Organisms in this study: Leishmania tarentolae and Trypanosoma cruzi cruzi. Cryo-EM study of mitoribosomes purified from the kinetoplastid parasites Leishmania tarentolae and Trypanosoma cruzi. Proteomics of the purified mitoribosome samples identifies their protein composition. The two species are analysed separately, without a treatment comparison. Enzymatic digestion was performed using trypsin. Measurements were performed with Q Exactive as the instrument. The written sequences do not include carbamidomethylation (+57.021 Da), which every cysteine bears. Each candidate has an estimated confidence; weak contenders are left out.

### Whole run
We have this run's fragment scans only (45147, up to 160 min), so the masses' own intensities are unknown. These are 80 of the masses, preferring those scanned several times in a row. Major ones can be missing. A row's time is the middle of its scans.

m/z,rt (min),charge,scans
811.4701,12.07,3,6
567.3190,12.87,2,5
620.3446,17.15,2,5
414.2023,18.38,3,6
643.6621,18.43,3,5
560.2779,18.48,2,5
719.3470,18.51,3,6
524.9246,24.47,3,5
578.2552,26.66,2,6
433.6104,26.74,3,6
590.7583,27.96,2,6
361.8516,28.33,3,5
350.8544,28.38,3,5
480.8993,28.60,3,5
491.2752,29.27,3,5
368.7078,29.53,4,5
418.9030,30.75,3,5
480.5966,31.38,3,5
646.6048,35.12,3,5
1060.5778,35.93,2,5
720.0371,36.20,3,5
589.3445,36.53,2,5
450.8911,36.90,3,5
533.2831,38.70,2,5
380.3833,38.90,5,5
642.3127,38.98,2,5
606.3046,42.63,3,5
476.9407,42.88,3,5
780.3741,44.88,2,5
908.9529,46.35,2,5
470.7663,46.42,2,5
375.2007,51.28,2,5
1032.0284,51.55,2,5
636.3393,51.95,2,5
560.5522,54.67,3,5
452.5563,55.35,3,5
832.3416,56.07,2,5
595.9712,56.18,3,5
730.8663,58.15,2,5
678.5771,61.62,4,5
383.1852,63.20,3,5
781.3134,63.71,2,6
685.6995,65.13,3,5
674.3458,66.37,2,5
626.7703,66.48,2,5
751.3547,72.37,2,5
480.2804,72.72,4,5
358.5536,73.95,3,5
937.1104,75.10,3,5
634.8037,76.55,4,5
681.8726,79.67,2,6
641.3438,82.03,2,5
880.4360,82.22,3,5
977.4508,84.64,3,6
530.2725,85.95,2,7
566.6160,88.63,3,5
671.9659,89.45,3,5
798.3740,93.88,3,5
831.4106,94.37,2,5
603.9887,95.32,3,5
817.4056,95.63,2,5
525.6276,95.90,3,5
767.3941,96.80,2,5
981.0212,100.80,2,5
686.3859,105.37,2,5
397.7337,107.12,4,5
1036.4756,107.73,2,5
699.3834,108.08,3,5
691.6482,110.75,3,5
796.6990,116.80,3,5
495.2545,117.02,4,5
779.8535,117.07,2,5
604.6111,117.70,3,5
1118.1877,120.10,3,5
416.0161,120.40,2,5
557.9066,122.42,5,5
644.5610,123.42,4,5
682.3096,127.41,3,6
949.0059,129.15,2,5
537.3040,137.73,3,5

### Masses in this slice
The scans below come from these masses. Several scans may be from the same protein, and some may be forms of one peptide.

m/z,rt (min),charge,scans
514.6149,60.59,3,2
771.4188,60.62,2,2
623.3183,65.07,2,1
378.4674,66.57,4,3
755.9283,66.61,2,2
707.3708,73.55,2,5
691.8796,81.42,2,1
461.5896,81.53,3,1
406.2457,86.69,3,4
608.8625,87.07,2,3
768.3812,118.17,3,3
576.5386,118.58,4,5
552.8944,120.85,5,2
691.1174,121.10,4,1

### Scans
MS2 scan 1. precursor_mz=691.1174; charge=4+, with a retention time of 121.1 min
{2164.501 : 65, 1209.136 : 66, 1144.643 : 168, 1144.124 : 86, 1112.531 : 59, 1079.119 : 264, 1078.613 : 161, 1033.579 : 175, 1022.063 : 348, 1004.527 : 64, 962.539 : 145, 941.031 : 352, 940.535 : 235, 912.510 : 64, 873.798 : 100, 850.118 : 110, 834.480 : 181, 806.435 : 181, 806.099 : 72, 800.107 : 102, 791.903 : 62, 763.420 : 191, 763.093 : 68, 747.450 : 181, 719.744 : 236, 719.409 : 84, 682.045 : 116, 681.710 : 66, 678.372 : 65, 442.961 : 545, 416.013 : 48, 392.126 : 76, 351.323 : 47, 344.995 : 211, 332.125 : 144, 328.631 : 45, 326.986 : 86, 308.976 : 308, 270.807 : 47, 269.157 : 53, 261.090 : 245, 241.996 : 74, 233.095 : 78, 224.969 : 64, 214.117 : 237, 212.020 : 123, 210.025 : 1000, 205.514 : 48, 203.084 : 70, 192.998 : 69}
Proposed peptide: AAAMEMLYGGVRVQHLAQSPFSLRK with an M+1 precursor
Posterior probability: 90%
Protein: Uncharacterized protein (C3747_211g30, A0A2V2VUA8, Trypanosoma cruzi)
Interpreted peaks: b3 = 214.117, int. AME = 332.125, y18+++ = 681.710, y18+++ iso1 = 682.045, y19+++ = 719.409, y19+++ iso1 = 719.744, y6 = 747.450, y20+++ = 763.093, y20+++ iso1 = 763.420, y21+++ = 806.099, y21+++ iso1 = 806.435, y7 = 834.480, y17++ = 940.535, y17++ iso1 = 941.031, y8 = 962.539, y18++ = 1022.063, y9 = 1033.579, y19++ = 1078.613, y19++ iso1 = 1079.119, y20++ = 1144.124

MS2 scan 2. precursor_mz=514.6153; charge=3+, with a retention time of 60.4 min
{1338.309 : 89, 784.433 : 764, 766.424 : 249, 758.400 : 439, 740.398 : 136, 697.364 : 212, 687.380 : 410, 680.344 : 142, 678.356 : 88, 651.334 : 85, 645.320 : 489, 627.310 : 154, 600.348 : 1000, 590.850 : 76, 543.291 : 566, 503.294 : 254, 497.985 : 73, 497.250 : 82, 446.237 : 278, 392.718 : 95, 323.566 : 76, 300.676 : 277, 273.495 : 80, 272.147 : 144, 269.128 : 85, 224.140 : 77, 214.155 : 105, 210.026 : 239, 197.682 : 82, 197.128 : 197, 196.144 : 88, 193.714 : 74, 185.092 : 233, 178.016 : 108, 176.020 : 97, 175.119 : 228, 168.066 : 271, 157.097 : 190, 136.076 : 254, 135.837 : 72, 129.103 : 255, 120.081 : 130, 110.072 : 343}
Proposed peptide: KTQSEALPSPSLQR
Posterior probability: 90%
Protein: Uncharacterized protein (C3747_211g30, A0A2V2VUA8, Trypanosoma cruzi)
Interpreted peaks: int. PS-CO = 157.097, y1 = 175.119, int. PS = 185.092, y5++ = 300.676, y7++ = 392.718, y4 = 503.294, y5 = 600.348, b6-H2O = 627.310, b6 = 645.320, y6 = 687.380, b7-H2O = 740.398, b7 = 758.400, y7-H2O = 766.424, y7 = 784.433

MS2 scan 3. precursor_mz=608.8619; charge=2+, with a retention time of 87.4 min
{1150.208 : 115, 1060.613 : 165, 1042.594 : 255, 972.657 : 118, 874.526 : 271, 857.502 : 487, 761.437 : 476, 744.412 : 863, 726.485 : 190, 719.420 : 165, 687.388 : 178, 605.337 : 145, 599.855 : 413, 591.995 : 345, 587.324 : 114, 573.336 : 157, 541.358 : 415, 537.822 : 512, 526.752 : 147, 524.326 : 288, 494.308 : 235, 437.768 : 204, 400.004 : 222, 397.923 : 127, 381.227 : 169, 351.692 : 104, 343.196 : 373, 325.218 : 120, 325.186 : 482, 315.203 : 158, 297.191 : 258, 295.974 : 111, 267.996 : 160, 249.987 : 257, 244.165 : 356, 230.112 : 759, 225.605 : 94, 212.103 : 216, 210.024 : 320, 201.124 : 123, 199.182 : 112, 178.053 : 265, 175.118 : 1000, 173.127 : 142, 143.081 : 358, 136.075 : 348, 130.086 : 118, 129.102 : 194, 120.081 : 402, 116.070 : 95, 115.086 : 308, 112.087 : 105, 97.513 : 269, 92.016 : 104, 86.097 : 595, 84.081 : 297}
Proposed peptide: AASLLGYPLRR
Posterior probability: 99%
Protein: Uncharacterized protein (C3747_211g30, A0A2V2VUA8, Trypanosoma cruzi)
Interpreted peaks: imm. L/I = 86.097, imm. R-NH3 = 112.087, a2 = 115.086, imm. Y = 136.075, b2 = 143.081, int. SL-CO = 173.127, y1 = 175.118, int. SL = 201.124, b3-H2O = 212.103, b3 = 230.112, a4 = 315.203, b4-H2O = 325.186, b4 = 343.196, y6++ = 381.227, y7++ = 437.768, y8++ = 494.308, y4-NH3 = 524.326, y9++ = 537.822, y4 = 541.358, y10++ = 573.336, p-H2O++ = 599.855, y5-NH3 = 687.388, y6-NH3 = 744.412, y6 = 761.437, y7-NH3 = 857.502, y7 = 874.526, b10 = 1042.594

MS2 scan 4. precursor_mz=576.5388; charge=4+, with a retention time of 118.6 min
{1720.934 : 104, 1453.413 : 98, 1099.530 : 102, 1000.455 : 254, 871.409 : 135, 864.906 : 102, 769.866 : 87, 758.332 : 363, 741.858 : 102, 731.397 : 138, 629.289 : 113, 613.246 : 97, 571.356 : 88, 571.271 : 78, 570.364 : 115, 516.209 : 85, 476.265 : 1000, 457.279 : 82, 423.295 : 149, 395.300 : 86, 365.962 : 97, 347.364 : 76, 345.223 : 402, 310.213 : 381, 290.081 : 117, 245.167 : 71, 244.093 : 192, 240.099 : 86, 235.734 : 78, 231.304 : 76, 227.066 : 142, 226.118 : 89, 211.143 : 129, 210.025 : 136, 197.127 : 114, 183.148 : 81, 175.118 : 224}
Proposed peptide: ERDDLELEVKDSANNVMGLR
Posterior probability: 99%
Protein: Uncharacterized protein (C3747_211g30, A0A2V2VUA8, Trypanosoma cruzi)
Interpreted peaks: y1 = 175.118, y3 = 345.223, y4 = 476.265, b4 = 516.209, b5 = 629.289, b13-H2O++ = 741.858, b6 = 758.332, b15++ = 864.906, b7 = 871.409, b8 = 1000.455, b9 = 1099.530

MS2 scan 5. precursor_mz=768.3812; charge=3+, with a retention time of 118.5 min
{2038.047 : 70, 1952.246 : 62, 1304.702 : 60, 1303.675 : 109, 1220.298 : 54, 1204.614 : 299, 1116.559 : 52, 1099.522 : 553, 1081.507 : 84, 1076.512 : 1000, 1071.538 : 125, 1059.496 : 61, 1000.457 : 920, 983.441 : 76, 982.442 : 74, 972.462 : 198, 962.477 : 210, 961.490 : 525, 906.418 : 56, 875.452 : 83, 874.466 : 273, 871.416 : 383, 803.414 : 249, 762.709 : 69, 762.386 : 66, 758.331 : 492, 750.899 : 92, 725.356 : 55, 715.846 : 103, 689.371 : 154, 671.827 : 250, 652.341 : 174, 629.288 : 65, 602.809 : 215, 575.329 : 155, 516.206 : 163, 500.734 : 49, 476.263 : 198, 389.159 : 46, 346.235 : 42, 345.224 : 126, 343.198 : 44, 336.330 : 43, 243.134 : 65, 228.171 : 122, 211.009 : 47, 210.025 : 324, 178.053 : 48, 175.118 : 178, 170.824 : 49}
Same neutral mass as scan 4, at another charge and at about the same time. Recurring here: that scan's b5, b6, b7, b8, b9, y1, y3 and y4.
Proposed peptide: ERDDLELEVKDSANNVMGLR
Posterior probability: 99%
Protein: Uncharacterized protein (C3747_211g30, A0A2V2VUA8, Trypanosoma cruzi)
Interpreted peaks: y1 = 175.118, int. VK = 228.171, int. LE = 243.134, int. VKD = 343.198, y3 = 345.224, y4 = 476.263, b8++ = 500.734, b4 = 516.206, y5 = 575.329, y11++ = 602.809, b5 = 629.288, y12++ = 652.341, b11++ = 671.827, y6 = 689.371, b6 = 758.331, p-H2O+++ = 762.386, p-NH3+++ = 762.709, y7 = 803.414, b7 = 871.416, y8 = 874.466, y9 = 961.490, a8 = 972.462, b8-H2O = 982.442, b8-NH3 = 983.441, b8 = 1000.457, y10-NH3 = 1059.496, y10 = 1076.512, b9-H2O = 1081.507, b9 = 1099.522, y11 = 1204.614, y12 = 1303.675

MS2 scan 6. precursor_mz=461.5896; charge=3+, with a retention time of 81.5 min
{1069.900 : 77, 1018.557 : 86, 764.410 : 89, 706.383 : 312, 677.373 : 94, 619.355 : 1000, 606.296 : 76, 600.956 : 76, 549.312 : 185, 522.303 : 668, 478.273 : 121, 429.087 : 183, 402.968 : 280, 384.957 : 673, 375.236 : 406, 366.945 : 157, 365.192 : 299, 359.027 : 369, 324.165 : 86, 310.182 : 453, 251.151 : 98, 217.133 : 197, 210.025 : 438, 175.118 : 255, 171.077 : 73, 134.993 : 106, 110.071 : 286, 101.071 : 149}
Proposed peptide: VQHLAQSPFSLR
Posterior probability: 99%
Protein: Uncharacterized protein (C3747_211g30, A0A2V2VUA8, Trypanosoma cruzi)
Interpreted peaks: imm. Q = 101.071, imm. H = 110.071, y1 = 175.118, int. HL = 251.151, y5++ = 310.182, b3 = 365.192, y3 = 375.236, b4 = 478.273, y4 = 522.303, b5 = 549.312, y5 = 619.355, b6 = 677.373, y6 = 706.383, b7 = 764.410, y9 = 1018.557

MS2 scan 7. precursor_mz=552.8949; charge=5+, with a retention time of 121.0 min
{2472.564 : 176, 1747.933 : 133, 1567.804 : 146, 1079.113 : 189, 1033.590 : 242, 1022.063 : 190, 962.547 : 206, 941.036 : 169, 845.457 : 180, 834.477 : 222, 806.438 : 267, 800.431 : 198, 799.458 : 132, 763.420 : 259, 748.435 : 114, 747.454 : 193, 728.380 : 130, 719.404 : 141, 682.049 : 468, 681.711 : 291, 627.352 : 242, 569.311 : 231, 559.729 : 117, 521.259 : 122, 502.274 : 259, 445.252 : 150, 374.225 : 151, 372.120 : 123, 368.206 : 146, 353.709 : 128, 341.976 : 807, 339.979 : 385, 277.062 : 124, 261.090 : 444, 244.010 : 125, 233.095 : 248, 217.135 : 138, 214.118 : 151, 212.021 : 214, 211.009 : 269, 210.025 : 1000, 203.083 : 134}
Proposed peptide: AAAMEMLYGGVRVQHLAQSPFSLRK
Posterior probability: 90%
Protein: Uncharacterized protein (C3747_211g30, A0A2V2VUA8, Trypanosoma cruzi)
Interpreted peaks: b3 = 214.118, y6++ = 374.225, y17+++ = 627.352, y18+++ = 681.711, y18+++ iso1 = 682.049, y19+++ = 719.404, y6 = 747.454, y7 = 834.477, y8 = 962.547, y18++ = 1022.063, y9 = 1033.590

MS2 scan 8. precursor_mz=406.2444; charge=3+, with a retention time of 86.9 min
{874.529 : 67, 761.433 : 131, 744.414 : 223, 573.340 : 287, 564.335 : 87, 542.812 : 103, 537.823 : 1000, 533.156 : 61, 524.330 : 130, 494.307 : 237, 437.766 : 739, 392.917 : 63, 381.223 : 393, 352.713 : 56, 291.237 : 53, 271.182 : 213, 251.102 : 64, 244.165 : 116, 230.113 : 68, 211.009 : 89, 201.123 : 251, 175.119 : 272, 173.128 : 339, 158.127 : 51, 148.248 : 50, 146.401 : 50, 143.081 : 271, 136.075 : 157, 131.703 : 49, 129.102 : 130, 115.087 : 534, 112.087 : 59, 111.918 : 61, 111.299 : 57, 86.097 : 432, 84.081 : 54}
Same neutral mass as scan 3, in a different charge state. Recurring here: that scan's y1, y6, y6++, y7, y7++, y8++, y9++ and y10++.
Proposed peptide: AASLLGYPLRR
Posterior probability: 99%
Protein: Uncharacterized protein (C3747_211g30, A0A2V2VUA8, Trypanosoma cruzi)
Interpreted peaks: imm. L/I = 86.097, imm. R-NH3 = 112.087, a2 = 115.087, imm. Y = 136.075, b2 = 143.081, int. SL-CO = 173.128, y1 = 175.119, int. SL = 201.123, b3 = 230.113, y4++ = 271.182, y5++ = 352.713, y6++ = 381.223, y7++ = 437.766, y8++ = 494.307, y4-NH3 = 524.330, y9++ = 537.823, y10-H2O++ = 564.335, y10++ = 573.340, y6-NH3 = 744.414, y6 = 761.433, y7 = 874.529

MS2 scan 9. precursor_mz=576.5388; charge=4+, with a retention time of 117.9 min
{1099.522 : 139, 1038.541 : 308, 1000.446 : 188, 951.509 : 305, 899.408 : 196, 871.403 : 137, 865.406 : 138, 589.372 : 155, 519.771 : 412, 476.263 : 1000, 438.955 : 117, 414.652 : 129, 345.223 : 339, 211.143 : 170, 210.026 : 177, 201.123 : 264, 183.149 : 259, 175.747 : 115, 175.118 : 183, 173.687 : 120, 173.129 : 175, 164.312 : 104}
The same precursor as scan 4. Recurring here: scan 4's b7, b8, b9, y1, y3 and y4.
Proposed peptide: ERDDLELEVKDSANNVMGLR
Posterior probability: 90%
Protein: Uncharacterized protein (C3747_211g30, A0A2V2VUA8, Trypanosoma cruzi)
Interpreted peaks: y1 = 175.118, y3 = 345.223, y4 = 476.263, b7 = 871.403, b8 = 1000.446, b9 = 1099.522

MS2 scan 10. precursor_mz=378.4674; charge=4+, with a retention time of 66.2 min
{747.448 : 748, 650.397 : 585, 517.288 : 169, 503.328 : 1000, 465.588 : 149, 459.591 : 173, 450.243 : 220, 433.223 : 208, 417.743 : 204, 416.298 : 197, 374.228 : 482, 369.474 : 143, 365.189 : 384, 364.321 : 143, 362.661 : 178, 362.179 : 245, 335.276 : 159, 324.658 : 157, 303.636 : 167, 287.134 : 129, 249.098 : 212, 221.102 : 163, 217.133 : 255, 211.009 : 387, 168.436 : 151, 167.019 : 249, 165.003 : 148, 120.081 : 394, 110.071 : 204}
Relative to scan 6, the neutral mass is about 128.09 Da heavier. The peaks in common include that scan's b3. Shifted by that mass, divided by the ion's charge: scan 6's y3 to 503.328 (y4 here), y4 to 650.397 (y5 here), y5 to 747.448 (y6 here), y5++ to 374.228 (y6++ here).
Proposed peptide: VQHLAQSPFSLRK
Posterior probability: 99%
Protein: Uncharacterized protein (C3747_211g30, A0A2V2VUA8, Trypanosoma cruzi)
Interpreted peaks: imm. H = 110.071, imm. F = 120.081, int. AQS = 287.134, b3 = 365.189, y6++ = 374.228, y3 = 416.298, y7++ = 417.743, int. QHLA = 450.243, y4 = 503.328, y9++ = 517.288, y5 = 650.397, y6 = 747.448

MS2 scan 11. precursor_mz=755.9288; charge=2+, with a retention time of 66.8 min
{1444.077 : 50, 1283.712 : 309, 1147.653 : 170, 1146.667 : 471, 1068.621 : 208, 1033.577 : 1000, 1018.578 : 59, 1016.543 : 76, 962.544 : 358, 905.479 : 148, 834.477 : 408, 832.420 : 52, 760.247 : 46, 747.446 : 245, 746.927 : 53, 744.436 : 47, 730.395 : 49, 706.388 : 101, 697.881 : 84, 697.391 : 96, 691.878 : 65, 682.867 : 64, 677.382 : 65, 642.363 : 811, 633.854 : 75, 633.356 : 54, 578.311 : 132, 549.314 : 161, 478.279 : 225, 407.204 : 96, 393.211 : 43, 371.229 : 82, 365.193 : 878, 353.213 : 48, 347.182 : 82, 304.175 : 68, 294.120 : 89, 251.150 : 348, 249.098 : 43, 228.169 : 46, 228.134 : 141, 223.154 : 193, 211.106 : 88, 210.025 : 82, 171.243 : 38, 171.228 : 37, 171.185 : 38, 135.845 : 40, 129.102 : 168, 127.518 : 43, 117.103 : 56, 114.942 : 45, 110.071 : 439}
Against scan 6, this peptide measures about 128.10 Da heavier. The peaks in common include scan 6's b3, b4, b5 and b6. Shifted by that mass: that scan's y5 to 747.446 (y6 here), y6 to 834.477 (y7 here), y9 to 1146.667 (y10 here).
Proposed peptide: VQHLAQSPFSLRK
Posterior probability: 99%
Protein: Uncharacterized protein (C3747_211g30, A0A2V2VUA8, Trypanosoma cruzi)
Interpreted peaks: imm. H = 110.071, y1-H2O = 129.102, b2-NH3 = 211.106, int. HL-CO = 223.154, b2 = 228.134, int. HL = 251.150, b3-H2O = 347.182, b3 = 365.193, b4 = 478.279, b5 = 549.314, y11-H2O++ = 633.356, y11-NH3++ = 633.854, y11++ = 642.363, b6 = 677.382, b12++ = 682.867, y12-H2O++ = 697.391, y12-NH3++ = 697.881, y12++ = 706.388, p-H2O++ = 746.927, y6 = 747.446, y7 = 834.477, y8 = 962.544, y9-NH3 = 1016.543, y9 = 1033.577, y10 = 1146.667, y11 = 1283.712

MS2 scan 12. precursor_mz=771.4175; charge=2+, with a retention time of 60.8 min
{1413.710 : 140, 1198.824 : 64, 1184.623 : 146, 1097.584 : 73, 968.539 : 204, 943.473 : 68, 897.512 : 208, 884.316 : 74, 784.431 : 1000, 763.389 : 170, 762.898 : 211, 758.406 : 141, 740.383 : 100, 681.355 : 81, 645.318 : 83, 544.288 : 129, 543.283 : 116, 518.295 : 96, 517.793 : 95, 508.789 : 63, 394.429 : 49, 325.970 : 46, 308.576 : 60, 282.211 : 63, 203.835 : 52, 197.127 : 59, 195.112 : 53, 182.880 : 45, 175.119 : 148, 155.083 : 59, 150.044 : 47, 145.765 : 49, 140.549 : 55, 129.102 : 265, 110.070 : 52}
The same neutral mass as scan 2, in a different charge state and at about the same time. Recurring here: scan 2's b6, b7, y1 and y7.
Proposed peptide: KTQSEALPSPSLQR
Posterior probability: 99%
Protein: Uncharacterized protein (C3747_211g30, A0A2V2VUA8, Trypanosoma cruzi)
Interpreted peaks: y1 = 175.119, b6 = 645.318, b7-H2O = 740.383, b7 = 758.406, p-NH3++ = 762.898, y7 = 784.431, y8 = 897.512, y9 = 968.539, y10 = 1097.584, y11 = 1184.623, y13 = 1413.710

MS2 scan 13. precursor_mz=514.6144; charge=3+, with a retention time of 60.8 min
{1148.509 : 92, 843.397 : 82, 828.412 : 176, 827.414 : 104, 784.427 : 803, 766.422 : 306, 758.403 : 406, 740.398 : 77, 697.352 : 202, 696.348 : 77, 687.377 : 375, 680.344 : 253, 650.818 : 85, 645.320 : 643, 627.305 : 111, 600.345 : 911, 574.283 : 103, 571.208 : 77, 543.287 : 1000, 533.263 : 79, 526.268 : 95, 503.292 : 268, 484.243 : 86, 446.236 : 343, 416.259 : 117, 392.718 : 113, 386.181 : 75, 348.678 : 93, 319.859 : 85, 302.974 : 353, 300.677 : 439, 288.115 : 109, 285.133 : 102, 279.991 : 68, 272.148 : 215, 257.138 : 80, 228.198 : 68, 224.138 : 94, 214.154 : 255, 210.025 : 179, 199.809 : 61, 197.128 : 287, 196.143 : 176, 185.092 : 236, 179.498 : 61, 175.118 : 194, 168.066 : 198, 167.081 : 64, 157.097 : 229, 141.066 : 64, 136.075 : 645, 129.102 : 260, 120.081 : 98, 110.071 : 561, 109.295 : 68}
Same neutral mass as scan 12, in a different charge state and at about the same time. The peaks in common include that scan's b6, b7, y1 and y7.
Proposed peptide: KTQSEALPSPSLQR
Posterior probability: 99%
Protein: Uncharacterized protein (C3747_211g30, A0A2V2VUA8, Trypanosoma cruzi)
Interpreted peaks: y1 = 175.118, y5++ = 300.677, y7++ = 392.718, y3 = 416.259, y4 = 503.292, b5 = 574.283, y5 = 600.345, b6-H2O = 627.305, b6 = 645.320, y6 = 687.377, b7-H2O = 740.398, b7 = 758.403, y7-H2O = 766.422, y7 = 784.427
Further peaks fit a co-eluting peptide: QLYATHFHPPSSR, charge 3, m/z 514.26; its peaks: y4 = 446.236, y5 = 543.287, y6 = 680.344, y7 = 827.414

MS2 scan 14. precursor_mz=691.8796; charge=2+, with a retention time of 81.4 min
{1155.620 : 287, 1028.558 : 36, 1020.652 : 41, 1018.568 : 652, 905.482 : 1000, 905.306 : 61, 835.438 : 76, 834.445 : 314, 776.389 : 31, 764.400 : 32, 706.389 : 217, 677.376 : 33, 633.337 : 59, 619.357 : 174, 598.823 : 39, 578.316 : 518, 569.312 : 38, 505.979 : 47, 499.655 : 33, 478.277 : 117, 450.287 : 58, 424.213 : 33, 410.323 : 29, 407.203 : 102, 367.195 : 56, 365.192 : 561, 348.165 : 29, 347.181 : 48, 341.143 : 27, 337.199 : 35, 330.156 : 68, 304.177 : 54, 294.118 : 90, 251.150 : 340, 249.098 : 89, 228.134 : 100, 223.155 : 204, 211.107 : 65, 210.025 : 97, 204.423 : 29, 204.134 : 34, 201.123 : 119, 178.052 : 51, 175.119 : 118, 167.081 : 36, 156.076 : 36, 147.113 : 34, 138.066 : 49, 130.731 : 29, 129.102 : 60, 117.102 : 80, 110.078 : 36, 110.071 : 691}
Same neutral mass as scan 6, at another charge and at about the same time. Recurring here: scan 6's b3, b4, b6, b7, y1, y5, y6 and y9.
Proposed peptide: VQHLAQSPFSLR
Posterior probability: 99%
Protein: Uncharacterized protein (C3747_211g30, A0A2V2VUA8, Trypanosoma cruzi)
Interpreted peaks: imm. H = 110.071, y1 = 175.119, int. SL = 201.123, b2-NH3 = 211.107, int. HL-CO = 223.155, b2 = 228.134, int. HL = 251.150, a3 = 337.199, b3-H2O = 347.181, b3-NH3 = 348.165, b3 = 365.192, b4 = 478.277, y10-H2O++ = 569.312, y10++ = 578.316, y5 = 619.357, y11-H2O++ = 633.337, b6 = 677.376, y6 = 706.389, b7 = 764.400, y7 = 834.445, y8 = 905.482, y9 = 1018.568, y10 = 1155.620

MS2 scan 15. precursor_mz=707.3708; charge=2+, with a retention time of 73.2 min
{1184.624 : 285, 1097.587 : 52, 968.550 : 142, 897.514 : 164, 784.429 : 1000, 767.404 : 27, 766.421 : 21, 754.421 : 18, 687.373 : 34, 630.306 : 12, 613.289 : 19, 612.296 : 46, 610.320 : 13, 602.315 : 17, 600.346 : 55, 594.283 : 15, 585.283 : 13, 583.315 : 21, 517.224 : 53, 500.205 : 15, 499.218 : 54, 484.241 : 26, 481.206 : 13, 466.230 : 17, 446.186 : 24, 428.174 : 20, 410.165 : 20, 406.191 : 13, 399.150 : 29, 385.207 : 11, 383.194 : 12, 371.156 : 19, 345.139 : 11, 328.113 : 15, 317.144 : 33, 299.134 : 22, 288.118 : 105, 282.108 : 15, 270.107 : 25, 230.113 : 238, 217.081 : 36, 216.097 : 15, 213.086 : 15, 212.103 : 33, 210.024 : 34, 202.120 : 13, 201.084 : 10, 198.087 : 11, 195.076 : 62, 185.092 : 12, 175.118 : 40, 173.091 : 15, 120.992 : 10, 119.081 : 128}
Relative to scan 12, the neutral mass is about 128.09 Da lighter. Shared peaks include scan 12's y1, y7, y8, y9, y10 and y11. Moved by the same mass: scan 12's b6 to 517.224 (b5 here), b7 to 630.306 (b6 here).
Proposed peptide: TQSEALPSPSLQR
Posterior probability: 99%
Protein: Uncharacterized protein (C3747_211g30, A0A2V2VUA8, Trypanosoma cruzi)
Interpreted peaks: int. EA-CO = 173.091, y1 = 175.118, int. PS = 185.092, int. QS-H2O = 198.087, int. EA = 201.084, a2 = 202.120, b2-H2O = 212.103, b2-NH3 = 213.086, int. QS = 216.097, int. SE = 217.081, b2 = 230.113, int. SEA-H2O = 270.107, int. SEA = 288.118, b3-H2O = 299.134, b3 = 317.144, int. QSE = 345.139, int. SPSL = 385.207, b4-H2O = 428.174, b4 = 446.186, b5-H2O = 499.218, b5 = 517.224, y5-NH3 = 583.315, y5 = 600.346, a6 = 602.315, int. PSPSLQ = 610.320, b6-H2O = 612.296, b6 = 630.306, y6 = 687.373, y7-H2O = 766.421, y7-NH3 = 767.404, y7 = 784.429, y8 = 897.514, y9 = 968.550, y10 = 1097.587, y11 = 1184.624

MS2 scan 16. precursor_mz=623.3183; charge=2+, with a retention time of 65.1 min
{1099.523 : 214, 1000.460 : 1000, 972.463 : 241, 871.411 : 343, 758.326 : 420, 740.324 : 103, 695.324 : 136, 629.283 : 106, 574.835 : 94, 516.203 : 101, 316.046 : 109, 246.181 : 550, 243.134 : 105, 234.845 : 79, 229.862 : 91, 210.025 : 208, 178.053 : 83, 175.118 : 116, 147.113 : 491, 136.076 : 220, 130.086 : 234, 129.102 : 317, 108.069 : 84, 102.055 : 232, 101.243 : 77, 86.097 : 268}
Compared with scan 5, this peptide measures about 1057.50 Da lighter. Recurring here: that scan's b4, b5, b6, b7, b8 and b9. Moved by the same mass: that scan's y11 to 147.113 (y1 here), y12 to 246.181 (y2 here).
Proposed peptide: ERDDLELEVK
Posterior probability: 95%
Protein: Uncharacterized protein (C3747_211g30, A0A2V2VUA8, Trypanosoma cruzi)
Interpreted peaks: imm. L/I = 86.097, a1 = 102.055, y1-H2O = 129.102, y1-NH3 = 130.086, y1 = 147.113, int. LE = 243.134, y2 = 246.181, b4 = 516.203, b5 = 629.283, b6-H2O = 740.324, b6 = 758.326, b7 = 871.411, a8 = 972.463, b8 = 1000.460, b9 = 1099.523

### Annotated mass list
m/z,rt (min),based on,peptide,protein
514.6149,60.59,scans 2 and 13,KTQSEALPSPSLQR,Uncharacterized protein (A0A2V2VUA8)
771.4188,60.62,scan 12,KTQSEALPSPSLQR,Uncharacterized protein (A0A2V2VUA8)
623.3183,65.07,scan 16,ERDDLELEVK,Uncharacterized protein (A0A2V2VUA8)
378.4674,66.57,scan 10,VQHLAQSPFSLRK,Uncharacterized protein (A0A2V2VUA8)
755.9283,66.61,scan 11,VQHLAQSPFSLRK,Uncharacterized protein (A0A2V2VUA8)
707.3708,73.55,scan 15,TQSEALPSPSLQR,Uncharacterized protein (A0A2V2VUA8)
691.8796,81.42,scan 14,VQHLAQSPFSLR,Uncharacterized protein (A0A2V2VUA8)
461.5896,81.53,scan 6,VQHLAQSPFSLR,Uncharacterized protein (A0A2V2VUA8)
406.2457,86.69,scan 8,AASLLGYPLRR,Uncharacterized protein (A0A2V2VUA8)
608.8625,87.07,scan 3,AASLLGYPLRR,Uncharacterized protein (A0A2V2VUA8)
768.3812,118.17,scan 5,ERDDLELEVKDSANNVMGLR,Uncharacterized protein (A0A2V2VUA8)
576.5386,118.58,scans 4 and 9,ERDDLELEVKDSANNVMGLR,Uncharacterized protein (A0A2V2VUA8)
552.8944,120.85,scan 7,AAAMEMLYGGVRVQHLAQSPFSLRK,Uncharacterized protein (A0A2V2VUA8)
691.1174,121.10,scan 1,AAAMEMLYGGVRVQHLAQSPFSLRK with an M+1 precursor,Uncharacterized protein (A0A2V2VUA8)

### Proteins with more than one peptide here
- Scans 1, 2, 3, 4, 5, 6, 7, 8, 9, 10, 11, 12, 13, 14, 15 and 16: 8 peptides of Uncharacterized protein (C3747_211g30, A0A2V2VUA8, Trypanosoma cruzi). These scans cover residues 11-79 of its 245 residues.